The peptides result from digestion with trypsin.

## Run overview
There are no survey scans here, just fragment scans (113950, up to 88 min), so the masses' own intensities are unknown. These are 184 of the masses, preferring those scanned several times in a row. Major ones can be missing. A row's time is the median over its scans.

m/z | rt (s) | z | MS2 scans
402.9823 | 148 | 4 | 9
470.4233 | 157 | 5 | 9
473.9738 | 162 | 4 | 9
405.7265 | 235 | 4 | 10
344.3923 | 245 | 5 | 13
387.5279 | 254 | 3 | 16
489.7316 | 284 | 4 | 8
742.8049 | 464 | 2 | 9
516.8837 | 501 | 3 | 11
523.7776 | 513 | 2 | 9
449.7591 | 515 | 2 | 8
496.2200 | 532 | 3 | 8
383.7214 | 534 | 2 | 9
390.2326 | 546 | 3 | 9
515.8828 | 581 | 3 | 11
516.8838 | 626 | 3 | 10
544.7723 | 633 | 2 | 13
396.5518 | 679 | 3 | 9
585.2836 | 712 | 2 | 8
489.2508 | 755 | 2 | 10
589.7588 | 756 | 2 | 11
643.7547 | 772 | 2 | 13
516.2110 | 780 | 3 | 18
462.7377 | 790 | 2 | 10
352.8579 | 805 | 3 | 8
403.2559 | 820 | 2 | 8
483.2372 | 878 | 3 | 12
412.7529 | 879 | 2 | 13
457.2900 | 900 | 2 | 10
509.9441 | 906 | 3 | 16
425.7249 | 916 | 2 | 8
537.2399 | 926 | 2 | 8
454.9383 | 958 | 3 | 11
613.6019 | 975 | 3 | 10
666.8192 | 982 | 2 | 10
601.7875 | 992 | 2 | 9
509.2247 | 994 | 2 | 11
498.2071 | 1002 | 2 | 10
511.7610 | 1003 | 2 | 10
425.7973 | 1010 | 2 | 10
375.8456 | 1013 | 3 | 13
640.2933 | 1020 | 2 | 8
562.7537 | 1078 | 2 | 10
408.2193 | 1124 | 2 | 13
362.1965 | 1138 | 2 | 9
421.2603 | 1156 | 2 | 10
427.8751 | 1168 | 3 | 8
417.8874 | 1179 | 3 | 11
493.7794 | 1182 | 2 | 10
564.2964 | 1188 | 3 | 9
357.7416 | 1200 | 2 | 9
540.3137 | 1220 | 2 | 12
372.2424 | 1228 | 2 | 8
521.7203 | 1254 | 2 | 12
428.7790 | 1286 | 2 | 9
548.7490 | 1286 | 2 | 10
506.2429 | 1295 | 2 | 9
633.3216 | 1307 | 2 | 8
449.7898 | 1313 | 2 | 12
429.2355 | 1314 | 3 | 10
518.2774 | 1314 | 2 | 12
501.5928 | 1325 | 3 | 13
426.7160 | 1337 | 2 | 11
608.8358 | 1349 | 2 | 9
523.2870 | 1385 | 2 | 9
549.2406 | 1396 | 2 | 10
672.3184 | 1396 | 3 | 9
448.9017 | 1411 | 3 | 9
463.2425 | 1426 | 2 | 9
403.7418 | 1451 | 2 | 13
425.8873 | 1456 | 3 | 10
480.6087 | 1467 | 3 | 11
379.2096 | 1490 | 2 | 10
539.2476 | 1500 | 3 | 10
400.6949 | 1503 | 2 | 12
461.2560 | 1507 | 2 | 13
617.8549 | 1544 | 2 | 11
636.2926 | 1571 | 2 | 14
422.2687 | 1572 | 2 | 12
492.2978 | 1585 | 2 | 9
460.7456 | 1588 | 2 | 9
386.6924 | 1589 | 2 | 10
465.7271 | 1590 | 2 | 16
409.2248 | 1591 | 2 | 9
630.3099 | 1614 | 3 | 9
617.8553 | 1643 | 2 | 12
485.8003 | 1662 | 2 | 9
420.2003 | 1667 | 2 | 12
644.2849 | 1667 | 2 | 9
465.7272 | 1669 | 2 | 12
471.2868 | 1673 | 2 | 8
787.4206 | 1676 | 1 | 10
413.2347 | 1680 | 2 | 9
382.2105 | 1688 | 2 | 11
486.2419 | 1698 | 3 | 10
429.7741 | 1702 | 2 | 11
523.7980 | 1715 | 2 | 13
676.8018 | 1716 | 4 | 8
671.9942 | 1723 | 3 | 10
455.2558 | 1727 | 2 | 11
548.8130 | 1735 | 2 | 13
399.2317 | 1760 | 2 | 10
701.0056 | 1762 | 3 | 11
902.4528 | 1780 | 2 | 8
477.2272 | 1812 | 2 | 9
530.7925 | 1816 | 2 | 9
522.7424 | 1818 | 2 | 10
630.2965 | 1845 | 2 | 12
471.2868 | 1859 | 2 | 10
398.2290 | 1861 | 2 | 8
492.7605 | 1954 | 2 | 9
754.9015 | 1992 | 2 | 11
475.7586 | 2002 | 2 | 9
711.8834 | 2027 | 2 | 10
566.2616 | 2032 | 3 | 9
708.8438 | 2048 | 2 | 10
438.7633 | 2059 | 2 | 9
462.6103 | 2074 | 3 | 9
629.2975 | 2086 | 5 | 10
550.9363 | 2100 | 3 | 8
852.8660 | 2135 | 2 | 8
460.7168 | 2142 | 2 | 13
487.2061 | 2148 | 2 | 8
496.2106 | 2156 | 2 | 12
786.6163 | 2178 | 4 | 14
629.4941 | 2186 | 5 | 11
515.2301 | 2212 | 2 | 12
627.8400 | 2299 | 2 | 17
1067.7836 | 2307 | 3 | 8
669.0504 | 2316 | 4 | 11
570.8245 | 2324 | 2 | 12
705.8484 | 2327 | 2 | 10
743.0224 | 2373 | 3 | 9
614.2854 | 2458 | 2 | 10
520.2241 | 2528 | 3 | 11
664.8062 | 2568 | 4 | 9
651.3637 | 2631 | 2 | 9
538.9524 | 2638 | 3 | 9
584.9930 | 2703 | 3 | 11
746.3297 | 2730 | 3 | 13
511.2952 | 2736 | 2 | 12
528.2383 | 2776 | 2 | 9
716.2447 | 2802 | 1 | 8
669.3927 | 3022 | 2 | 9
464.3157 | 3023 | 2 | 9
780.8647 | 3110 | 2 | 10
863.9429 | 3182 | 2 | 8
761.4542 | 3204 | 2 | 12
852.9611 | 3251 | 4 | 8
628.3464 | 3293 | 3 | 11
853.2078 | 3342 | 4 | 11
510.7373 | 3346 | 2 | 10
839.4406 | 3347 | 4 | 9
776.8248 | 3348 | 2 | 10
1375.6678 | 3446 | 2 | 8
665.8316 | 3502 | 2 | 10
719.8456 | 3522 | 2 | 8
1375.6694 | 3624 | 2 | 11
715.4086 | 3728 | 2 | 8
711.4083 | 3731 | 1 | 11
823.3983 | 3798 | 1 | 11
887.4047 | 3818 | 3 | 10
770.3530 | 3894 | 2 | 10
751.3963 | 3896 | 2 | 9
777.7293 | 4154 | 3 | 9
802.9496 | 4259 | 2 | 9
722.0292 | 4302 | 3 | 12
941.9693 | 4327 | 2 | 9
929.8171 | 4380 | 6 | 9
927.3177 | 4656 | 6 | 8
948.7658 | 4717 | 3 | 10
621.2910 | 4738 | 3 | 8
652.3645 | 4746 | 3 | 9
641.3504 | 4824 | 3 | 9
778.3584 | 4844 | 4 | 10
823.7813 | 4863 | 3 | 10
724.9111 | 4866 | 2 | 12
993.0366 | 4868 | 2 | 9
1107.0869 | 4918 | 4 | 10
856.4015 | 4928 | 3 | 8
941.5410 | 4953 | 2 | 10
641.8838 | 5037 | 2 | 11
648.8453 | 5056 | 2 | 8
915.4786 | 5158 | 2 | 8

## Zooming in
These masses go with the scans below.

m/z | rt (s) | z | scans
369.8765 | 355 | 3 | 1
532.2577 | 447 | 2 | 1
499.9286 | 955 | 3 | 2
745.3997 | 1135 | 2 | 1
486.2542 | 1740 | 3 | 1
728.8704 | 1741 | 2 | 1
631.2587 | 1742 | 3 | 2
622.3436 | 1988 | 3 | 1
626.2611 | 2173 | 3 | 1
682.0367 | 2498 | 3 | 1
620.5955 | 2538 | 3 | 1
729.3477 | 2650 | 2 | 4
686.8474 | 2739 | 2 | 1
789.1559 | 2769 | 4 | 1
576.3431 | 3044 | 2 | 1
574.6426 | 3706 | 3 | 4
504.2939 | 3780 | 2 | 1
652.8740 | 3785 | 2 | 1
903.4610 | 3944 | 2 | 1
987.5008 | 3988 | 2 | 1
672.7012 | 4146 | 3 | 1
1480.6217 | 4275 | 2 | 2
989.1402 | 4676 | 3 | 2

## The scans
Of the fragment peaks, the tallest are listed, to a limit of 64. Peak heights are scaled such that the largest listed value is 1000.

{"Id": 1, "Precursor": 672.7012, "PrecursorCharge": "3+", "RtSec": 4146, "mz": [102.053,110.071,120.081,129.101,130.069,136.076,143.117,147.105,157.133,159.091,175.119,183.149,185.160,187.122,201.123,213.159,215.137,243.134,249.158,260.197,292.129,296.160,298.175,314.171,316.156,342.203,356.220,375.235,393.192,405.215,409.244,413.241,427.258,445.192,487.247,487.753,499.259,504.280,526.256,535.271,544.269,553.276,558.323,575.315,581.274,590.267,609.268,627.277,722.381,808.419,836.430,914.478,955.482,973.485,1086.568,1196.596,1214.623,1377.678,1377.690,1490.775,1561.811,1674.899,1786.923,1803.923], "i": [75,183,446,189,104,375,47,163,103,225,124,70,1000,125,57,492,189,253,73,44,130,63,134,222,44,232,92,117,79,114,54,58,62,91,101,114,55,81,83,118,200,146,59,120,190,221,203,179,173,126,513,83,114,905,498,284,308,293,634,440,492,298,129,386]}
Ranking:
* VLELAIYQLHNFAESIR 99%
Peak labels: [(175.119, "y1"), (375.235, "y3"), (504.280, "y4"), (575.315, "y5"), (722.381, "y6"), (836.430, "y7"), (973.485, "y8"), (487.247, "y8²⁺"), (1086.568, "y9"), (1214.623, "y10"), (1377.690, "y11"), (1490.775, "y12"), (1561.811, "y13"), (1674.899, "y14"), (1803.923, "y15"), (213.159, "b2"), (342.203, "b3"), (955.482, "y8-H2O"), (535.271, "y9-NH3²⁺"), (1786.923, "y15-NH3"), (201.123, "internal SI"), (243.134, "internal LE"), (292.129, "internal YQ"), (296.160, "internal ELA-H2O"), (314.171, "internal ELA"), (356.220, "internal LEL"), (405.215, "internal IYQ"), (427.258, "internal LELA"), (110.071, "immonium H"), (120.081, "immonium F"), (136.076, "immonium Y"), (487.753, "y8²⁺+i")]

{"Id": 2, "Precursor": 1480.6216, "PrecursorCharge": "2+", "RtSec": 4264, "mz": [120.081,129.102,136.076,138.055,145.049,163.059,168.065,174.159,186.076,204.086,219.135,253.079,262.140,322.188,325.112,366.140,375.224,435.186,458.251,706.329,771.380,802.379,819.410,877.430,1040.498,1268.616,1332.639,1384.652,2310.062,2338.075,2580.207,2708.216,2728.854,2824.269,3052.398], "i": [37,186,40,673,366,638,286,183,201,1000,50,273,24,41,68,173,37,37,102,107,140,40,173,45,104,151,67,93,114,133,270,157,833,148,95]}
Ranking: no peptide assigned

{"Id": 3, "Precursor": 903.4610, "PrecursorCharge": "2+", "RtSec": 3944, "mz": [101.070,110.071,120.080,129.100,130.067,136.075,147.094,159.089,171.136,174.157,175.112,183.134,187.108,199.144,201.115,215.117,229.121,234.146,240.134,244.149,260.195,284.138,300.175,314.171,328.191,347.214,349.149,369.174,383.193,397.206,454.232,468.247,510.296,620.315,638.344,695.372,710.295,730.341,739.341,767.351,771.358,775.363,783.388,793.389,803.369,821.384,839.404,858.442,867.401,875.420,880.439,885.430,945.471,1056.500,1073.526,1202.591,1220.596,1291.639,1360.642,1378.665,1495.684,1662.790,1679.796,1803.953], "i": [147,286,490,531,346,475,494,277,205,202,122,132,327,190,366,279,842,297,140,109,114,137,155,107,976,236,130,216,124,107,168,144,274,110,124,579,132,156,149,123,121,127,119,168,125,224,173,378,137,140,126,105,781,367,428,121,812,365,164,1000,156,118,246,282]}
Ranking:
* IDVVSAFQSYGQYLSK at M+1 99%
Peak labels: [(234.146, "y2"), (510.296, "y4"), (638.344, "y5"), (695.372, "y6"), (858.442, "y7"), (945.471, "y8"), (1073.526, "y9"), (1220.596, "y10"), (1291.639, "y11"), (1378.665, "y12"), (229.121, "b2"), (328.191, "b3"), (1056.500, "y9-NH3"), (1202.591, "y10-H2O"), (1360.642, "y12-H2O"), (187.108, "internal VS"), (199.144, "internal VV"), (314.171, "internal DVV"), (349.149, "internal YGQ"), (101.070, "immonium Q"), (120.080, "immonium F"), (136.075, "immonium Y")]

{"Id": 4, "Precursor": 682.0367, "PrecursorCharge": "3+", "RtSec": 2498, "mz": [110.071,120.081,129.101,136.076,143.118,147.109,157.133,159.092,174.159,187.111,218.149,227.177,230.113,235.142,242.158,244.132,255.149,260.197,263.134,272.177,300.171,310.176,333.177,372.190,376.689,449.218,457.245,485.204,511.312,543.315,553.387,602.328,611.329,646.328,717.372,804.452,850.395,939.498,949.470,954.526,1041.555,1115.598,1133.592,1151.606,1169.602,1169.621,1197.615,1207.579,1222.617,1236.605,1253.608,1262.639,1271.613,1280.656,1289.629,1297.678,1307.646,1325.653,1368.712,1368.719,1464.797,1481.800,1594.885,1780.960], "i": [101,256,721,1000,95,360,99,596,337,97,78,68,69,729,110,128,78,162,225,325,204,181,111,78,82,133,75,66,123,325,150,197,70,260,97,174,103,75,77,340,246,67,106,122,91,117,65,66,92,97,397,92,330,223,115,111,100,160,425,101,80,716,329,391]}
Ranking:
* YVWILAQQSPDKAPGEIK at M+1 99%
Peak labels: [(260.197, "y2"), (543.315, "y5"), (954.526, "y9"), (1041.555, "y10"), (1169.621, "y11"), (1297.678, "y12"), (1368.712, "y13"), (1481.800, "y14"), (1594.885, "y15"), (1780.960, "y16"), (449.218, "b3"), (129.101, "y1-H2O"), (1151.606, "y11-H2O"), (1280.656, "y12-NH3"), (1169.602, "b10-NH3"), (235.142, "a2"), (227.177, "internal IL"), (244.132, "internal DK"), (272.177, "internal WI-CO"), (300.171, "internal WI"), (136.076, "immonium Y"), (159.092, "immonium W")]

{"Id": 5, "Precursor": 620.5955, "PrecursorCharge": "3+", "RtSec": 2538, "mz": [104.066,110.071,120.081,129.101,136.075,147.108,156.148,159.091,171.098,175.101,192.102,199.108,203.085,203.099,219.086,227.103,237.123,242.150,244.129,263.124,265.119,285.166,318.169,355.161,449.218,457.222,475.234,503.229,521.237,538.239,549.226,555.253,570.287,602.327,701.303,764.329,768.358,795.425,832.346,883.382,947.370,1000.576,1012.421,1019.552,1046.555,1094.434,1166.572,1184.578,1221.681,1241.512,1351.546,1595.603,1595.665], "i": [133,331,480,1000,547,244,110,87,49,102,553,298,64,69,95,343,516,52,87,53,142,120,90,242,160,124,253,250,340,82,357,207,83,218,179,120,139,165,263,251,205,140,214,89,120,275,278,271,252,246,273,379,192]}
Ranking:
* YTPEQFFDMHDMGNK 99%
Peak labels: [(449.218, "y4"), (701.303, "y6"), (832.346, "y7"), (947.370, "y8"), (1094.434, "y9"), (1241.512, "y10"), (1595.665, "y13"), (265.119, "b2"), (129.101, "y1-H2O"), (244.129, "y2-NH3"), (1351.546, "y11-H2O"), (237.123, "a2"), (355.161, "internal PEQ"), (764.329, "internal PEQFFD"), (110.071, "immonium H"), (120.081, "immonium F"), (136.075, "immonium Y")]

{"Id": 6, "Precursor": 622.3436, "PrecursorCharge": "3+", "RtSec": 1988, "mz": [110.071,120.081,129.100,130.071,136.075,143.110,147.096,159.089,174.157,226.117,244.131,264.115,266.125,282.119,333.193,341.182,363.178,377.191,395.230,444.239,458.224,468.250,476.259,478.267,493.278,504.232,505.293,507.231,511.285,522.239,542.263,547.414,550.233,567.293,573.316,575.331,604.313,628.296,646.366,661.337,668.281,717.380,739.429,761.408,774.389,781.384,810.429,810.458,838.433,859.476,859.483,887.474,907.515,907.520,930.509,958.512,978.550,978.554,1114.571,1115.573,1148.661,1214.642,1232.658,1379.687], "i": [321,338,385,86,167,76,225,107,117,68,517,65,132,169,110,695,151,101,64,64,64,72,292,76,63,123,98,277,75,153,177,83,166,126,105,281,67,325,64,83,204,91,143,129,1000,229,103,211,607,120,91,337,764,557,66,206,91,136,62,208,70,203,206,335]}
Ranking:
* SGHPGAPLGLAPAAHVVWK 99%
Peak labels: [(333.193, "y2"), (739.429, "y6"), (810.458, "y7"), (907.515, "y8"), (978.550, "y9"), (1148.661, "y11"), (282.119, "b3"), (507.231, "b6"), (774.389, "b9"), (887.474, "b10"), (444.239, "b10²⁺"), (958.512, "b11"), (859.476, "a10"), (226.117, "internal PGA"), (363.178, "internal HPGA"), (377.191, "internal PAAH"), (476.259, "internal PAAHV"), (493.278, "internal PGAPLG"), (575.331, "internal PAAHVV"), (110.071, "immonium H"), (159.089, "immonium W")]

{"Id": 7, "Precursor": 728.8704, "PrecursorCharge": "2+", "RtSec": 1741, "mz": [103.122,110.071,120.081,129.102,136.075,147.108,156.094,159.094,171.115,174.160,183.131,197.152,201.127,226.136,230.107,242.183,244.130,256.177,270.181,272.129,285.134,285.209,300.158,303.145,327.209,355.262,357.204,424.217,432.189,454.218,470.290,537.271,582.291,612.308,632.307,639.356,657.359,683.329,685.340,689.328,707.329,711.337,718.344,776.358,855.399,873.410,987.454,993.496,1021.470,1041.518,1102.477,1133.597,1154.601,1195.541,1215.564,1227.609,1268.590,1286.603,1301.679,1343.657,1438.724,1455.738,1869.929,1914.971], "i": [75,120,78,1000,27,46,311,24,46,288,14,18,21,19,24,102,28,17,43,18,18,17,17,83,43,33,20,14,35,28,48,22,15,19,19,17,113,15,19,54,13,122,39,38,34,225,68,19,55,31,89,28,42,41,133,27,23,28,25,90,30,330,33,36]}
Ranking:
* IKLDNPSGSLEFH 90%
Peak labels: [(303.145, "y2"), (432.189, "y3"), (632.307, "y5"), (689.328, "y6"), (776.358, "y7"), (873.410, "y8"), (987.454, "y9"), (1102.477, "y10"), (1215.564, "y11"), (1343.657, "y12"), (242.183, "b2"), (470.290, "b4"), (1154.601, "b11"), (1301.679, "b12"), (285.134, "y2-H2O"), (855.399, "y8-H2O"), (110.071, "immonium H"), (120.081, "immonium F")]

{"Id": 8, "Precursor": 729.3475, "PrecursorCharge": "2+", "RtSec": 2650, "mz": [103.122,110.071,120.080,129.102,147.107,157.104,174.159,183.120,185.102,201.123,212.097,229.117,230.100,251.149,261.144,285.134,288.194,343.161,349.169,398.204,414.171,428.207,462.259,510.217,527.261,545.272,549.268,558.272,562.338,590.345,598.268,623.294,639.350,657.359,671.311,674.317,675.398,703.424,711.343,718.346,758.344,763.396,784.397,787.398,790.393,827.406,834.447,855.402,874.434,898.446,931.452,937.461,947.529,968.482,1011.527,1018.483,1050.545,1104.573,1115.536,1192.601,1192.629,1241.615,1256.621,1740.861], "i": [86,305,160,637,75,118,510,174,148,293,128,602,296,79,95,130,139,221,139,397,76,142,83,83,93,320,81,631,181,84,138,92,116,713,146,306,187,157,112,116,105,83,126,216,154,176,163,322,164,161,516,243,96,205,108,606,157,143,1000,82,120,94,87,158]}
Ranking:
* LDNPSGSLEFHLE 99%
Peak labels: [(261.144, "y2"), (398.204, "y3"), (545.272, "y4"), (674.317, "y5"), (787.398, "y6"), (874.434, "y7"), (931.452, "y8"), (1018.483, "y9"), (1115.536, "y10"), (558.272, "y10²⁺"), (229.117, "b2"), (343.161, "b3"), (527.261, "y4-H2O"), (549.268, "y10-H2O²⁺"), (510.217, "b5-NH3"), (201.123, "a2"), (251.149, "internal HL"), (285.134, "internal FH"), (110.071, "immonium H"), (120.080, "immonium F")]

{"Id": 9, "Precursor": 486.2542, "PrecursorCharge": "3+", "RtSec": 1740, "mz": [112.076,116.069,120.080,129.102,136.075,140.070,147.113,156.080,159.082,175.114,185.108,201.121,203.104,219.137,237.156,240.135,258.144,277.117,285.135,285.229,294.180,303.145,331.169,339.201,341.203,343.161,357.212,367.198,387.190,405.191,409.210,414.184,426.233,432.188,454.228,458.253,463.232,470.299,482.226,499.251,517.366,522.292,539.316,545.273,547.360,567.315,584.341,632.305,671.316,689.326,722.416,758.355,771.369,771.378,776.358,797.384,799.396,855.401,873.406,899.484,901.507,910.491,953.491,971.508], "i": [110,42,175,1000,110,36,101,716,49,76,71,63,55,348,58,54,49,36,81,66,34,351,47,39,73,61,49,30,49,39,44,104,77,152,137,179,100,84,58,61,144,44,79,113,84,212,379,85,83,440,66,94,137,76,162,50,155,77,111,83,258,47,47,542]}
The same neutral mass as scan 7, in a different charge state and at about the same time. The peaks in common include scan 7's b4, y2, y3, y5, y6, y7 and y8.
Ranking:
* IKLDNPSGSLEFH 95%
Peak labels: [(303.145, "y2"), (432.188, "y3"), (545.273, "y4"), (632.305, "y5"), (689.326, "y6"), (776.358, "y7"), (873.406, "y8"), (470.299, "b4"), (584.341, "b5"), (341.203, "b6²⁺"), (285.135, "y2-H2O"), (671.316, "y6-H2O"), (855.401, "y8-H2O"), (567.315, "b5-NH3"), (240.135, "internal GSL-H2O"), (258.144, "internal GSL"), (343.161, "internal LDN"), (357.212, "internal KLD"), (387.190, "internal GSLE"), (120.080, "immonium F")]

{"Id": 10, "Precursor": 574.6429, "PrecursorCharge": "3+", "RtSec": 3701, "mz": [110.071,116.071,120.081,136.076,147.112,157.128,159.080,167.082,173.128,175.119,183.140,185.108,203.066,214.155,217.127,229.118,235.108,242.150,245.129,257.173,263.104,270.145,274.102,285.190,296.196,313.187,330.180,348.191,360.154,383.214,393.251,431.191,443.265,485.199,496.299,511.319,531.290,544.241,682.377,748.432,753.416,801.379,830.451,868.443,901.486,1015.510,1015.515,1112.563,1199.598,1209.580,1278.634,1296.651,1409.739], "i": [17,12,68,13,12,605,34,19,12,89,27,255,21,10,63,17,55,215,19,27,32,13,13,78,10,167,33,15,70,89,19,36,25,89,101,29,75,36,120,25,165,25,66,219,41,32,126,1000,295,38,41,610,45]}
Ranking:
* AIGAIPSPFDAWLAHR 99%
Peak labels: [(175.119, "y1"), (383.214, "y3"), (496.299, "y4"), (682.377, "y5"), (753.416, "y6"), (868.443, "y7"), (1015.510, "y8"), (1112.563, "y9"), (1199.598, "y10"), (1296.651, "y11"), (1409.739, "y12"), (242.150, "b3"), (313.187, "b4"), (1278.634, "y11-H2O"), (214.155, "a3"), (285.190, "a4"), (235.108, "internal FD-CO"), (245.129, "internal PF"), (263.104, "internal FD"), (360.154, "internal PFD"), (431.191, "internal PFDA"), (544.241, "internal PSPFD"), (110.071, "immonium H"), (120.081, "immonium F")]

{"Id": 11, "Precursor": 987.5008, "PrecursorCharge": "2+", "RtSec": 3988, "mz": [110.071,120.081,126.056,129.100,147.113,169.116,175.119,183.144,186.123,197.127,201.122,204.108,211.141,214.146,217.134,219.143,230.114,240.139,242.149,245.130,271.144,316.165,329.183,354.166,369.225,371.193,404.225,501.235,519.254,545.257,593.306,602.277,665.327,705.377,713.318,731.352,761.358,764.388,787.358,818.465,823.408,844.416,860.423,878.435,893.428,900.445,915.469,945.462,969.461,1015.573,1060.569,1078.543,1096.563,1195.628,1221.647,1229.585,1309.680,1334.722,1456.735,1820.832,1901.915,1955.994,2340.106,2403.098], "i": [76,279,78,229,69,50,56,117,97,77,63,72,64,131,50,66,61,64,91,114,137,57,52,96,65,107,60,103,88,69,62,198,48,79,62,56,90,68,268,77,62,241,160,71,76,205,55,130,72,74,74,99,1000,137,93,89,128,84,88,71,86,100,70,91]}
Ranking:
* QLEFFNVPVLGQGPDEGK 99%
Peak labels: [(147.113, "y1"), (545.257, "y5"), (602.277, "y6"), (787.358, "y8"), (900.445, "y9"), (1096.563, "y11"), (1195.628, "y12"), (1309.680, "y13"), (1456.735, "y14"), (242.149, "b2"), (371.193, "b3"), (665.327, "b5"), (878.435, "b7"), (186.123, "y2-H2O"), (713.318, "y7-NH3"), (1078.543, "y11-H2O"), (354.166, "b3-NH3"), (501.235, "b4-NH3"), (761.358, "b6-H2O"), (860.423, "b7-H2O"), (197.127, "internal VP"), (120.081, "immonium F")]

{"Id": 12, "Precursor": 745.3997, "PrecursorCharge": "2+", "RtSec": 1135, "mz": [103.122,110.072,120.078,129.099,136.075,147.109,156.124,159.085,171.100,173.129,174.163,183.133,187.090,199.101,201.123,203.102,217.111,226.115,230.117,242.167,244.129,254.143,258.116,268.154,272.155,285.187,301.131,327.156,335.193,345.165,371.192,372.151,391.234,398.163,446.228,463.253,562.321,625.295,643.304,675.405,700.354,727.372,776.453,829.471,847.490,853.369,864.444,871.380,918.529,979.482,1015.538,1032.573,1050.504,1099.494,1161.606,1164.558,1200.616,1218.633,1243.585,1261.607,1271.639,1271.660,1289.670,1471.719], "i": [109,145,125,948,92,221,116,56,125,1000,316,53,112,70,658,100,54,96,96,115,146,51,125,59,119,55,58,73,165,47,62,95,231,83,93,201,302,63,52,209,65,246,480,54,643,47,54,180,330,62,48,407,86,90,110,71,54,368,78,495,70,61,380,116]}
Ranking:
* SIAGENAATIVQSTK 99%
Peak labels: [(335.193, "y3"), (463.253, "y4"), (562.321, "y5"), (675.405, "y6"), (776.453, "y7"), (847.490, "y8"), (918.529, "y9"), (1032.573, "y10"), (1161.606, "y11"), (1218.633, "y12"), (1289.670, "y13"), (201.123, "b2"), (643.304, "b7"), (446.228, "y4-NH3"), (829.471, "y8-H2O"), (1015.538, "y10-NH3"), (1200.616, "y12-H2O"), (1271.660, "y13-H2O"), (625.295, "b7-H2O"), (173.129, "a2"), (244.129, "internal AAT"), (371.192, "internal IAGE"), (372.151, "internal AGEN")]

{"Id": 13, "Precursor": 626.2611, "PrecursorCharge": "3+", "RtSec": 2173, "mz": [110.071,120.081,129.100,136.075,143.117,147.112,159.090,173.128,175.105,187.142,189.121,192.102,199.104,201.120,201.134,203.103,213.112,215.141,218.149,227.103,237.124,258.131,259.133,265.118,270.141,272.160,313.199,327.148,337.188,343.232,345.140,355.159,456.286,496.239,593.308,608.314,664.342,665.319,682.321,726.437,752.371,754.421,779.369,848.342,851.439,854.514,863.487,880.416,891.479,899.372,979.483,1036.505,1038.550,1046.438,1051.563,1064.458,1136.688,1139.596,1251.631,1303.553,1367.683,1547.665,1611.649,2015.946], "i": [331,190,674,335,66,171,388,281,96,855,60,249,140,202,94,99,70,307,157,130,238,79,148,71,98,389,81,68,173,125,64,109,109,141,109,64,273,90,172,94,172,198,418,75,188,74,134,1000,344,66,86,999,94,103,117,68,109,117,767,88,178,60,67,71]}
Ranking: no reliable match

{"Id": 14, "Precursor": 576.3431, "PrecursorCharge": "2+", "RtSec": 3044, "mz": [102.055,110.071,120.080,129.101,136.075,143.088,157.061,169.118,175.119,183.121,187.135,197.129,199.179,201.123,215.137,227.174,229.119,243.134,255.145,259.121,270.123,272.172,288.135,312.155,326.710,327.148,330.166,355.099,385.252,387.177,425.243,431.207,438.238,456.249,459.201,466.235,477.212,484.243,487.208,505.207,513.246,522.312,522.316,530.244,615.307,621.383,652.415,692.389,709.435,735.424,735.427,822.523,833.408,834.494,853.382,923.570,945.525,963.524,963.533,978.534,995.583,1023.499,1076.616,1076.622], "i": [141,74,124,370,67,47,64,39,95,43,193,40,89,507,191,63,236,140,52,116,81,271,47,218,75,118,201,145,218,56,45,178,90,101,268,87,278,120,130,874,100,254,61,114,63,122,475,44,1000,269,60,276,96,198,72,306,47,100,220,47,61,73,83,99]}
Ranking:
* DITLGPGILPR 99%
Peak labels: [(175.119, "y1"), (272.172, "y2"), (385.252, "y3"), (652.415, "y6"), (326.710, "y6²⁺"), (709.435, "y7"), (822.523, "y8"), (923.570, "y9"), (229.119, "b2"), (330.166, "b3"), (255.145, "y2-NH3"), (312.155, "b3-H2O"), (425.243, "b4-H2O"), (201.123, "a2")]

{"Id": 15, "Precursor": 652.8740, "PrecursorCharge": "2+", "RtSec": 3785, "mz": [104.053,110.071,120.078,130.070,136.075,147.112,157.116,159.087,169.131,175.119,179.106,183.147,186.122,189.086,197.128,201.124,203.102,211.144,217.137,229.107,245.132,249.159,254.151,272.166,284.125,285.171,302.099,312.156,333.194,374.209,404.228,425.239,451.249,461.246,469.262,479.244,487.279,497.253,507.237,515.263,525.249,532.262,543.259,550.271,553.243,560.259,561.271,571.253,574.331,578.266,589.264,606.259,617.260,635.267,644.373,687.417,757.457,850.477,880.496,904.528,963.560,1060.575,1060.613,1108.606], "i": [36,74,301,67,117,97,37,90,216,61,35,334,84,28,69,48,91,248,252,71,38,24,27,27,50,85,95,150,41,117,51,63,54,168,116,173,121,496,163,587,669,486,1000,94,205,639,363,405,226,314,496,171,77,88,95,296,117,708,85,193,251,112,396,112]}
Ranking:
* MLPLYLLTNAR 99%
Peak labels: [(175.119, "y1"), (461.246, "y4"), (574.331, "y5"), (687.417, "y6"), (850.477, "y7"), (963.560, "y8"), (1060.613, "y9"), (245.132, "b2"), (217.137, "a2"), (374.209, "internal PLY"), (104.053, "immonium M"), (136.075, "immonium Y")]

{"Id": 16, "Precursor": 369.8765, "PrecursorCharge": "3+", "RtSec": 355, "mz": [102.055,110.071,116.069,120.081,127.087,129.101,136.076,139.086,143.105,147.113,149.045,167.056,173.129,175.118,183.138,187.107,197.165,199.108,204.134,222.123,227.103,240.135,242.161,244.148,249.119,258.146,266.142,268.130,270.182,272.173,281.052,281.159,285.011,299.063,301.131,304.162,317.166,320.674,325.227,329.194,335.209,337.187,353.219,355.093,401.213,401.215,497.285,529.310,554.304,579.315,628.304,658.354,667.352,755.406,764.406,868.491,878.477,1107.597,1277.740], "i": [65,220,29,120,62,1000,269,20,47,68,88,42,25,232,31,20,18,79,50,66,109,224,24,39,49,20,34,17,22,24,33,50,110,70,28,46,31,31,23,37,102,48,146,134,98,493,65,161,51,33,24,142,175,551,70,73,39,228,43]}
Ranking:
* [Gln->pyro-Glu]-QKLPEKPER 99%
Peak labels: [(175.118, "y1"), (304.162, "y2"), (401.215, "y3"), (529.310, "y4"), (658.354, "y5"), (755.406, "y6"), (868.491, "y7"), (240.135, "b2"), (353.219, "b3"), (579.315, "b5"), (320.674, "y5-H2O²⁺"), (222.123, "b2-H2O"), (335.209, "b3-H2O"), (281.159, "b5-H2O²⁺"), (325.227, "a3"), (102.055, "immonium E")]

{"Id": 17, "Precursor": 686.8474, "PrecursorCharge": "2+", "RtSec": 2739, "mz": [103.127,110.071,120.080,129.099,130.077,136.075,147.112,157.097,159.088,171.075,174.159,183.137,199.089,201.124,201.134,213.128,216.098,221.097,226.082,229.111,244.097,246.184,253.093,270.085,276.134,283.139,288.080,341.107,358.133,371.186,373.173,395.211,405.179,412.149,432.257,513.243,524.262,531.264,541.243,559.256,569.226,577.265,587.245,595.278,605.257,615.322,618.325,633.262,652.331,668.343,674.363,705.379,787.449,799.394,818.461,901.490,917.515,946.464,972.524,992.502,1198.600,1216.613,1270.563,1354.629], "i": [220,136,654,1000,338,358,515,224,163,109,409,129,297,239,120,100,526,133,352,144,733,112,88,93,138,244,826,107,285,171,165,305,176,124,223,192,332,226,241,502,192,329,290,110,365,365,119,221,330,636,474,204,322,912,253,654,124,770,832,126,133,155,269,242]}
Ranking:
* GDDLANINQWVK 99%
Peak labels: [(147.112, "y1"), (246.184, "y2"), (432.257, "y3"), (674.363, "y5"), (787.449, "y6"), (901.490, "y7"), (972.524, "y8"), (288.080, "b3"), (569.226, "b6-NH3")]
Probable co-eluting peptide: NENAFFQEFTK/2 at m/z 687.82, with b3 358.133, y5 652.331, y6 799.394, y7 946.464

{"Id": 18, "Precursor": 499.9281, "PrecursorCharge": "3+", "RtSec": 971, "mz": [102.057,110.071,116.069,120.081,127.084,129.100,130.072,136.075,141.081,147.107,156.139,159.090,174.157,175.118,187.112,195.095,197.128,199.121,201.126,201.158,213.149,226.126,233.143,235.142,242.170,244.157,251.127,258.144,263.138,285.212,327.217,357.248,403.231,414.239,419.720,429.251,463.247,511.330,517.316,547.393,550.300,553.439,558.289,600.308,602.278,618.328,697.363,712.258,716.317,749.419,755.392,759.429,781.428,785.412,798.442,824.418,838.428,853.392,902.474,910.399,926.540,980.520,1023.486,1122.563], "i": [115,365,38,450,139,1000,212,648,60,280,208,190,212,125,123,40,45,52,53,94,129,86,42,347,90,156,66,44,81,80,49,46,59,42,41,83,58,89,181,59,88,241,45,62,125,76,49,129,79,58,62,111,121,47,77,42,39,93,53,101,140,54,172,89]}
Ranking:
* YVIVIGHNPEDNK 95%
Peak labels: [(602.278, "y5"), (716.317, "y6"), (853.392, "y7"), (910.399, "y8"), (1023.486, "y9"), (1122.563, "y10"), (618.328, "y11²⁺"), (263.138, "b2"), (235.142, "a2"), (110.071, "immonium H"), (136.075, "immonium Y")]

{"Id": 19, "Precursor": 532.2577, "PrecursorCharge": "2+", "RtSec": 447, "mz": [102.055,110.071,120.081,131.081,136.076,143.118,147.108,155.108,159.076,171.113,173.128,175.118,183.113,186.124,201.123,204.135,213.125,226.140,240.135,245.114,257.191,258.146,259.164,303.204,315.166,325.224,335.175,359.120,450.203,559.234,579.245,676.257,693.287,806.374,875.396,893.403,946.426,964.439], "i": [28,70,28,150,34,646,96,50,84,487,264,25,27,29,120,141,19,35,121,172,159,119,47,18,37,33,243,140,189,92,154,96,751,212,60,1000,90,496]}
Ranking:
* VASINEDMGK 99%
Peak labels: [(204.135, "y2"), (335.175, "y3"), (450.203, "y4"), (579.245, "y5"), (693.287, "y6"), (806.374, "y7"), (893.403, "y8"), (964.439, "y9"), (171.113, "b2"), (258.146, "b3"), (186.124, "y2-H2O"), (676.257, "y6-NH3"), (875.396, "y8-H2O"), (946.426, "y9-H2O"), (240.135, "b3-H2O"), (143.118, "a2"), (131.081, "internal AS-CO"), (159.076, "internal AS"), (173.128, "internal SI-CO"), (183.113, "internal SI-H2O"), (201.123, "internal SI"), (315.166, "internal SIN"), (359.120, "internal NED"), (102.055, "immonium E")]

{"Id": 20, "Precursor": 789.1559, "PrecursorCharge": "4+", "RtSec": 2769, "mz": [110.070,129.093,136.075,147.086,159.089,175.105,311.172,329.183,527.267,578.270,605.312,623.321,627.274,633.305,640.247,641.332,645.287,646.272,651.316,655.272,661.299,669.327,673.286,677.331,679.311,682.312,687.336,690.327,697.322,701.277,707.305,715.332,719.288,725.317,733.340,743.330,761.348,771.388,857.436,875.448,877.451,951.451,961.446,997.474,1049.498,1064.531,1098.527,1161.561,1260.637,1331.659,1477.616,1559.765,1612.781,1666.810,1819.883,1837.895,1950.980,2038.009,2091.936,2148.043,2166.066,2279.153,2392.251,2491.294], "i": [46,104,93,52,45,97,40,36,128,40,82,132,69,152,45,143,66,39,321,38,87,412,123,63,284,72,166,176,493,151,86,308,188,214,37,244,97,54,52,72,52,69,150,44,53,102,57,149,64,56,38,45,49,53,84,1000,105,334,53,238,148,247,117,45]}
Ranking:
* SSGSATTAVILQSLPQGSHAVSIGDVYGGTHR 90%
Peak labels: [(527.267, "y5"), (690.327, "y6"), (961.446, "y9"), (1161.561, "y11"), (1260.637, "y12"), (1331.659, "y13"), (1612.781, "y16"), (1837.895, "y18"), (1950.980, "y19"), (2038.009, "y20"), (2166.066, "y21"), (2279.153, "y22"), (2392.251, "y23"), (2491.294, "y24"), (875.448, "b10"), (771.388, "y7-H2O"), (1819.883, "y18-H2O"), (2148.043, "y21-H2O"), (645.287, "b8-H2O"), (857.436, "b10-H2O"), (311.172, "internal LQS-H2O"), (329.183, "internal LQS"), (578.270, "internal PQGSHA"), (110.070, "immonium H"), (136.075, "immonium Y")]

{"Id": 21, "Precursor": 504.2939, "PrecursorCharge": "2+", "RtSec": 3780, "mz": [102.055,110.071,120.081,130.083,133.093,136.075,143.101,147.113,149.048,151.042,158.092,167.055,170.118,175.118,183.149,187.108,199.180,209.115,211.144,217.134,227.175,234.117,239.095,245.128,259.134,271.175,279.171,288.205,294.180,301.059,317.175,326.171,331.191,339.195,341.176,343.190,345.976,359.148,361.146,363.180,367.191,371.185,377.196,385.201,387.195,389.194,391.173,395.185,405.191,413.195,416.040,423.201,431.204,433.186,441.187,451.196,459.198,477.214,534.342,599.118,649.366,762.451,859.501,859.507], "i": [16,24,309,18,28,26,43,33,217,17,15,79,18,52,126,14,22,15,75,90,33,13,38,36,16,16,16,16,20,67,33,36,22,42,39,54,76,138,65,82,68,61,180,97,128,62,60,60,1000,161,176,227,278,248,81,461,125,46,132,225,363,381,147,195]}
Ranking:
* FPLDFVLR at M+1 99%
Peak labels: [(175.118, "y1"), (288.205, "y2"), (534.342, "y4"), (649.366, "y5"), (762.451, "y6"), (859.501, "y7"), (245.128, "b2"), (158.092, "y1-NH3"), (271.175, "y2-NH3"), (217.134, "a2"), (326.171, "internal PLD"), (120.081, "immonium F")]

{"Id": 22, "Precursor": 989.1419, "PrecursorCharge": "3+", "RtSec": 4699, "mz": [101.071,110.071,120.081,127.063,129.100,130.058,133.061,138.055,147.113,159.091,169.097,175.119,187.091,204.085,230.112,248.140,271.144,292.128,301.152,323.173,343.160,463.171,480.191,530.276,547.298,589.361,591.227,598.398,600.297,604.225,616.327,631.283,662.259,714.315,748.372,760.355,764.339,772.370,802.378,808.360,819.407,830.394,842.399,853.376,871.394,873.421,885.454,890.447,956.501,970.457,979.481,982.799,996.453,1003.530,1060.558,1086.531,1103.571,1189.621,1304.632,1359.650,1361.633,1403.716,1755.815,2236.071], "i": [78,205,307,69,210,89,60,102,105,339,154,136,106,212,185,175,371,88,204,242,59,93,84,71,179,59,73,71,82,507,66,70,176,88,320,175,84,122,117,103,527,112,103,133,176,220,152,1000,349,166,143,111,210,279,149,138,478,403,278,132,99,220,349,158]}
Ranking:
* QFGM[Oxidation]QAVLWDHDTLDWLAASNPFQR at M+3 90%
Peak labels: [(175.119, "y1"), (547.298, "y4"), (748.372, "y6"), (819.407, "y7"), (890.447, "y8"), (1003.530, "y9"), (1304.632, "y11"), (480.191, "b4"), (530.276, "y4-NH3"), (802.378, "y7-NH3"), (591.227, "b5-NH3"), (662.259, "b6-NH3"), (873.421, "b8-H2O"), (764.339, "b13-H2O²⁺"), (101.071, "a1"), (248.140, "a2"), (230.112, "internal AAS"), (110.071, "immonium H"), (120.081, "immonium F"), (159.091, "immonium W")]

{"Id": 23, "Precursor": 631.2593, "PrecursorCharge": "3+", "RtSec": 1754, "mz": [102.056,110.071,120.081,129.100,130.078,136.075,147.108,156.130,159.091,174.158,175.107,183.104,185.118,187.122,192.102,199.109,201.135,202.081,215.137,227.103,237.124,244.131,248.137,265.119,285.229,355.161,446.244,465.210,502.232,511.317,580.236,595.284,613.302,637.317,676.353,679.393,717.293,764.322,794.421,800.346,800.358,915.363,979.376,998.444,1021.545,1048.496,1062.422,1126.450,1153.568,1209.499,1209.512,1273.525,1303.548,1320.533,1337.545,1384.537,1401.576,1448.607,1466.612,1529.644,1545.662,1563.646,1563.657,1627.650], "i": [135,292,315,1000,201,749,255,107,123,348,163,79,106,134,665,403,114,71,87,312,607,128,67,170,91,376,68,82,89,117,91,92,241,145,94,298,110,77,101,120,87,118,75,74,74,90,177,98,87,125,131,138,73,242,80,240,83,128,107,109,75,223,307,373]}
Against scan 5, this peptide measures about 31.99 Da heavier. Recurring here: scan 5's b2. Shifted by that mass: that scan's y8 to 979.376, y9 to 1126.450, y13 to 1627.650.
Ranking:
* YTPEQFFDM[Oxidation]HDM[Oxidation]GNK 99%
Peak labels: [(465.210, "y4"), (580.236, "y5"), (717.293, "y6"), (979.376, "y8"), (1126.450, "y9"), (1401.576, "y11"), (1627.650, "y13"), (265.119, "b2"), (244.131, "y2-NH3"), (915.363, "y8-CH4SO"), (1209.499, "y10-CH4SO"), (1384.537, "y11-NH3"), (1466.612, "y12-CH4SO"), (1563.657, "y13-CH4SO"), (237.124, "a2"), (355.161, "internal PEQ"), (502.232, "internal PEQF"), (764.322, "internal PEQFFD"), (102.056, "immonium E"), (110.071, "immonium H"), (120.081, "immonium F"), (136.075, "immonium Y")]

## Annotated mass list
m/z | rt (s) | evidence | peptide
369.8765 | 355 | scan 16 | [Gln->pyro-Glu]-QKLPEKPER
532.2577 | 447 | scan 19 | VASINEDMGK
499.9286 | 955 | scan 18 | YVIVIGHNPEDNK
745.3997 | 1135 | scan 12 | SIAGENAATIVQSTK
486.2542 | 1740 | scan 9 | IKLDNPSGSLEFH
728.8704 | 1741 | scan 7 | IKLDNPSGSLEFH
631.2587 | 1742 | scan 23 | YTPEQFFDM[Oxidation]HDM[Oxidation]GNK
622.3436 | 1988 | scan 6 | SGHPGAPLGLAPAAHVVWK
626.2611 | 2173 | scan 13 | unassigned
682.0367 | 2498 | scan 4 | YVWILAQQSPDKAPGEIK at M+1
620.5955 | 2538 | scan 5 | YTPEQFFDMHDMGNK
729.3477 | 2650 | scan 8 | LDNPSGSLEFHLE
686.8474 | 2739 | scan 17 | GDDLANINQWVK
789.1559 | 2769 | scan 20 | SSGSATTAVILQSLPQGSHAVSIGDVYGGTHR
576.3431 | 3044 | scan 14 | DITLGPGILPR
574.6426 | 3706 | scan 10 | AIGAIPSPFDAWLAHR
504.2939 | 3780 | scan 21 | FPLDFVLR at M+1
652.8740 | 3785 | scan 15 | MLPLYLLTNAR
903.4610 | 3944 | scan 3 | IDVVSAFQSYGQYLSK at M+1
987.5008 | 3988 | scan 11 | QLEFFNVPVLGQGPDEGK
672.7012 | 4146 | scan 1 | VLELAIYQLHNFAESIR
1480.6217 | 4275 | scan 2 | unassigned
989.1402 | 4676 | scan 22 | QFGM[Oxidation]QAVLWDHDTLDWLAASNPFQR at M+3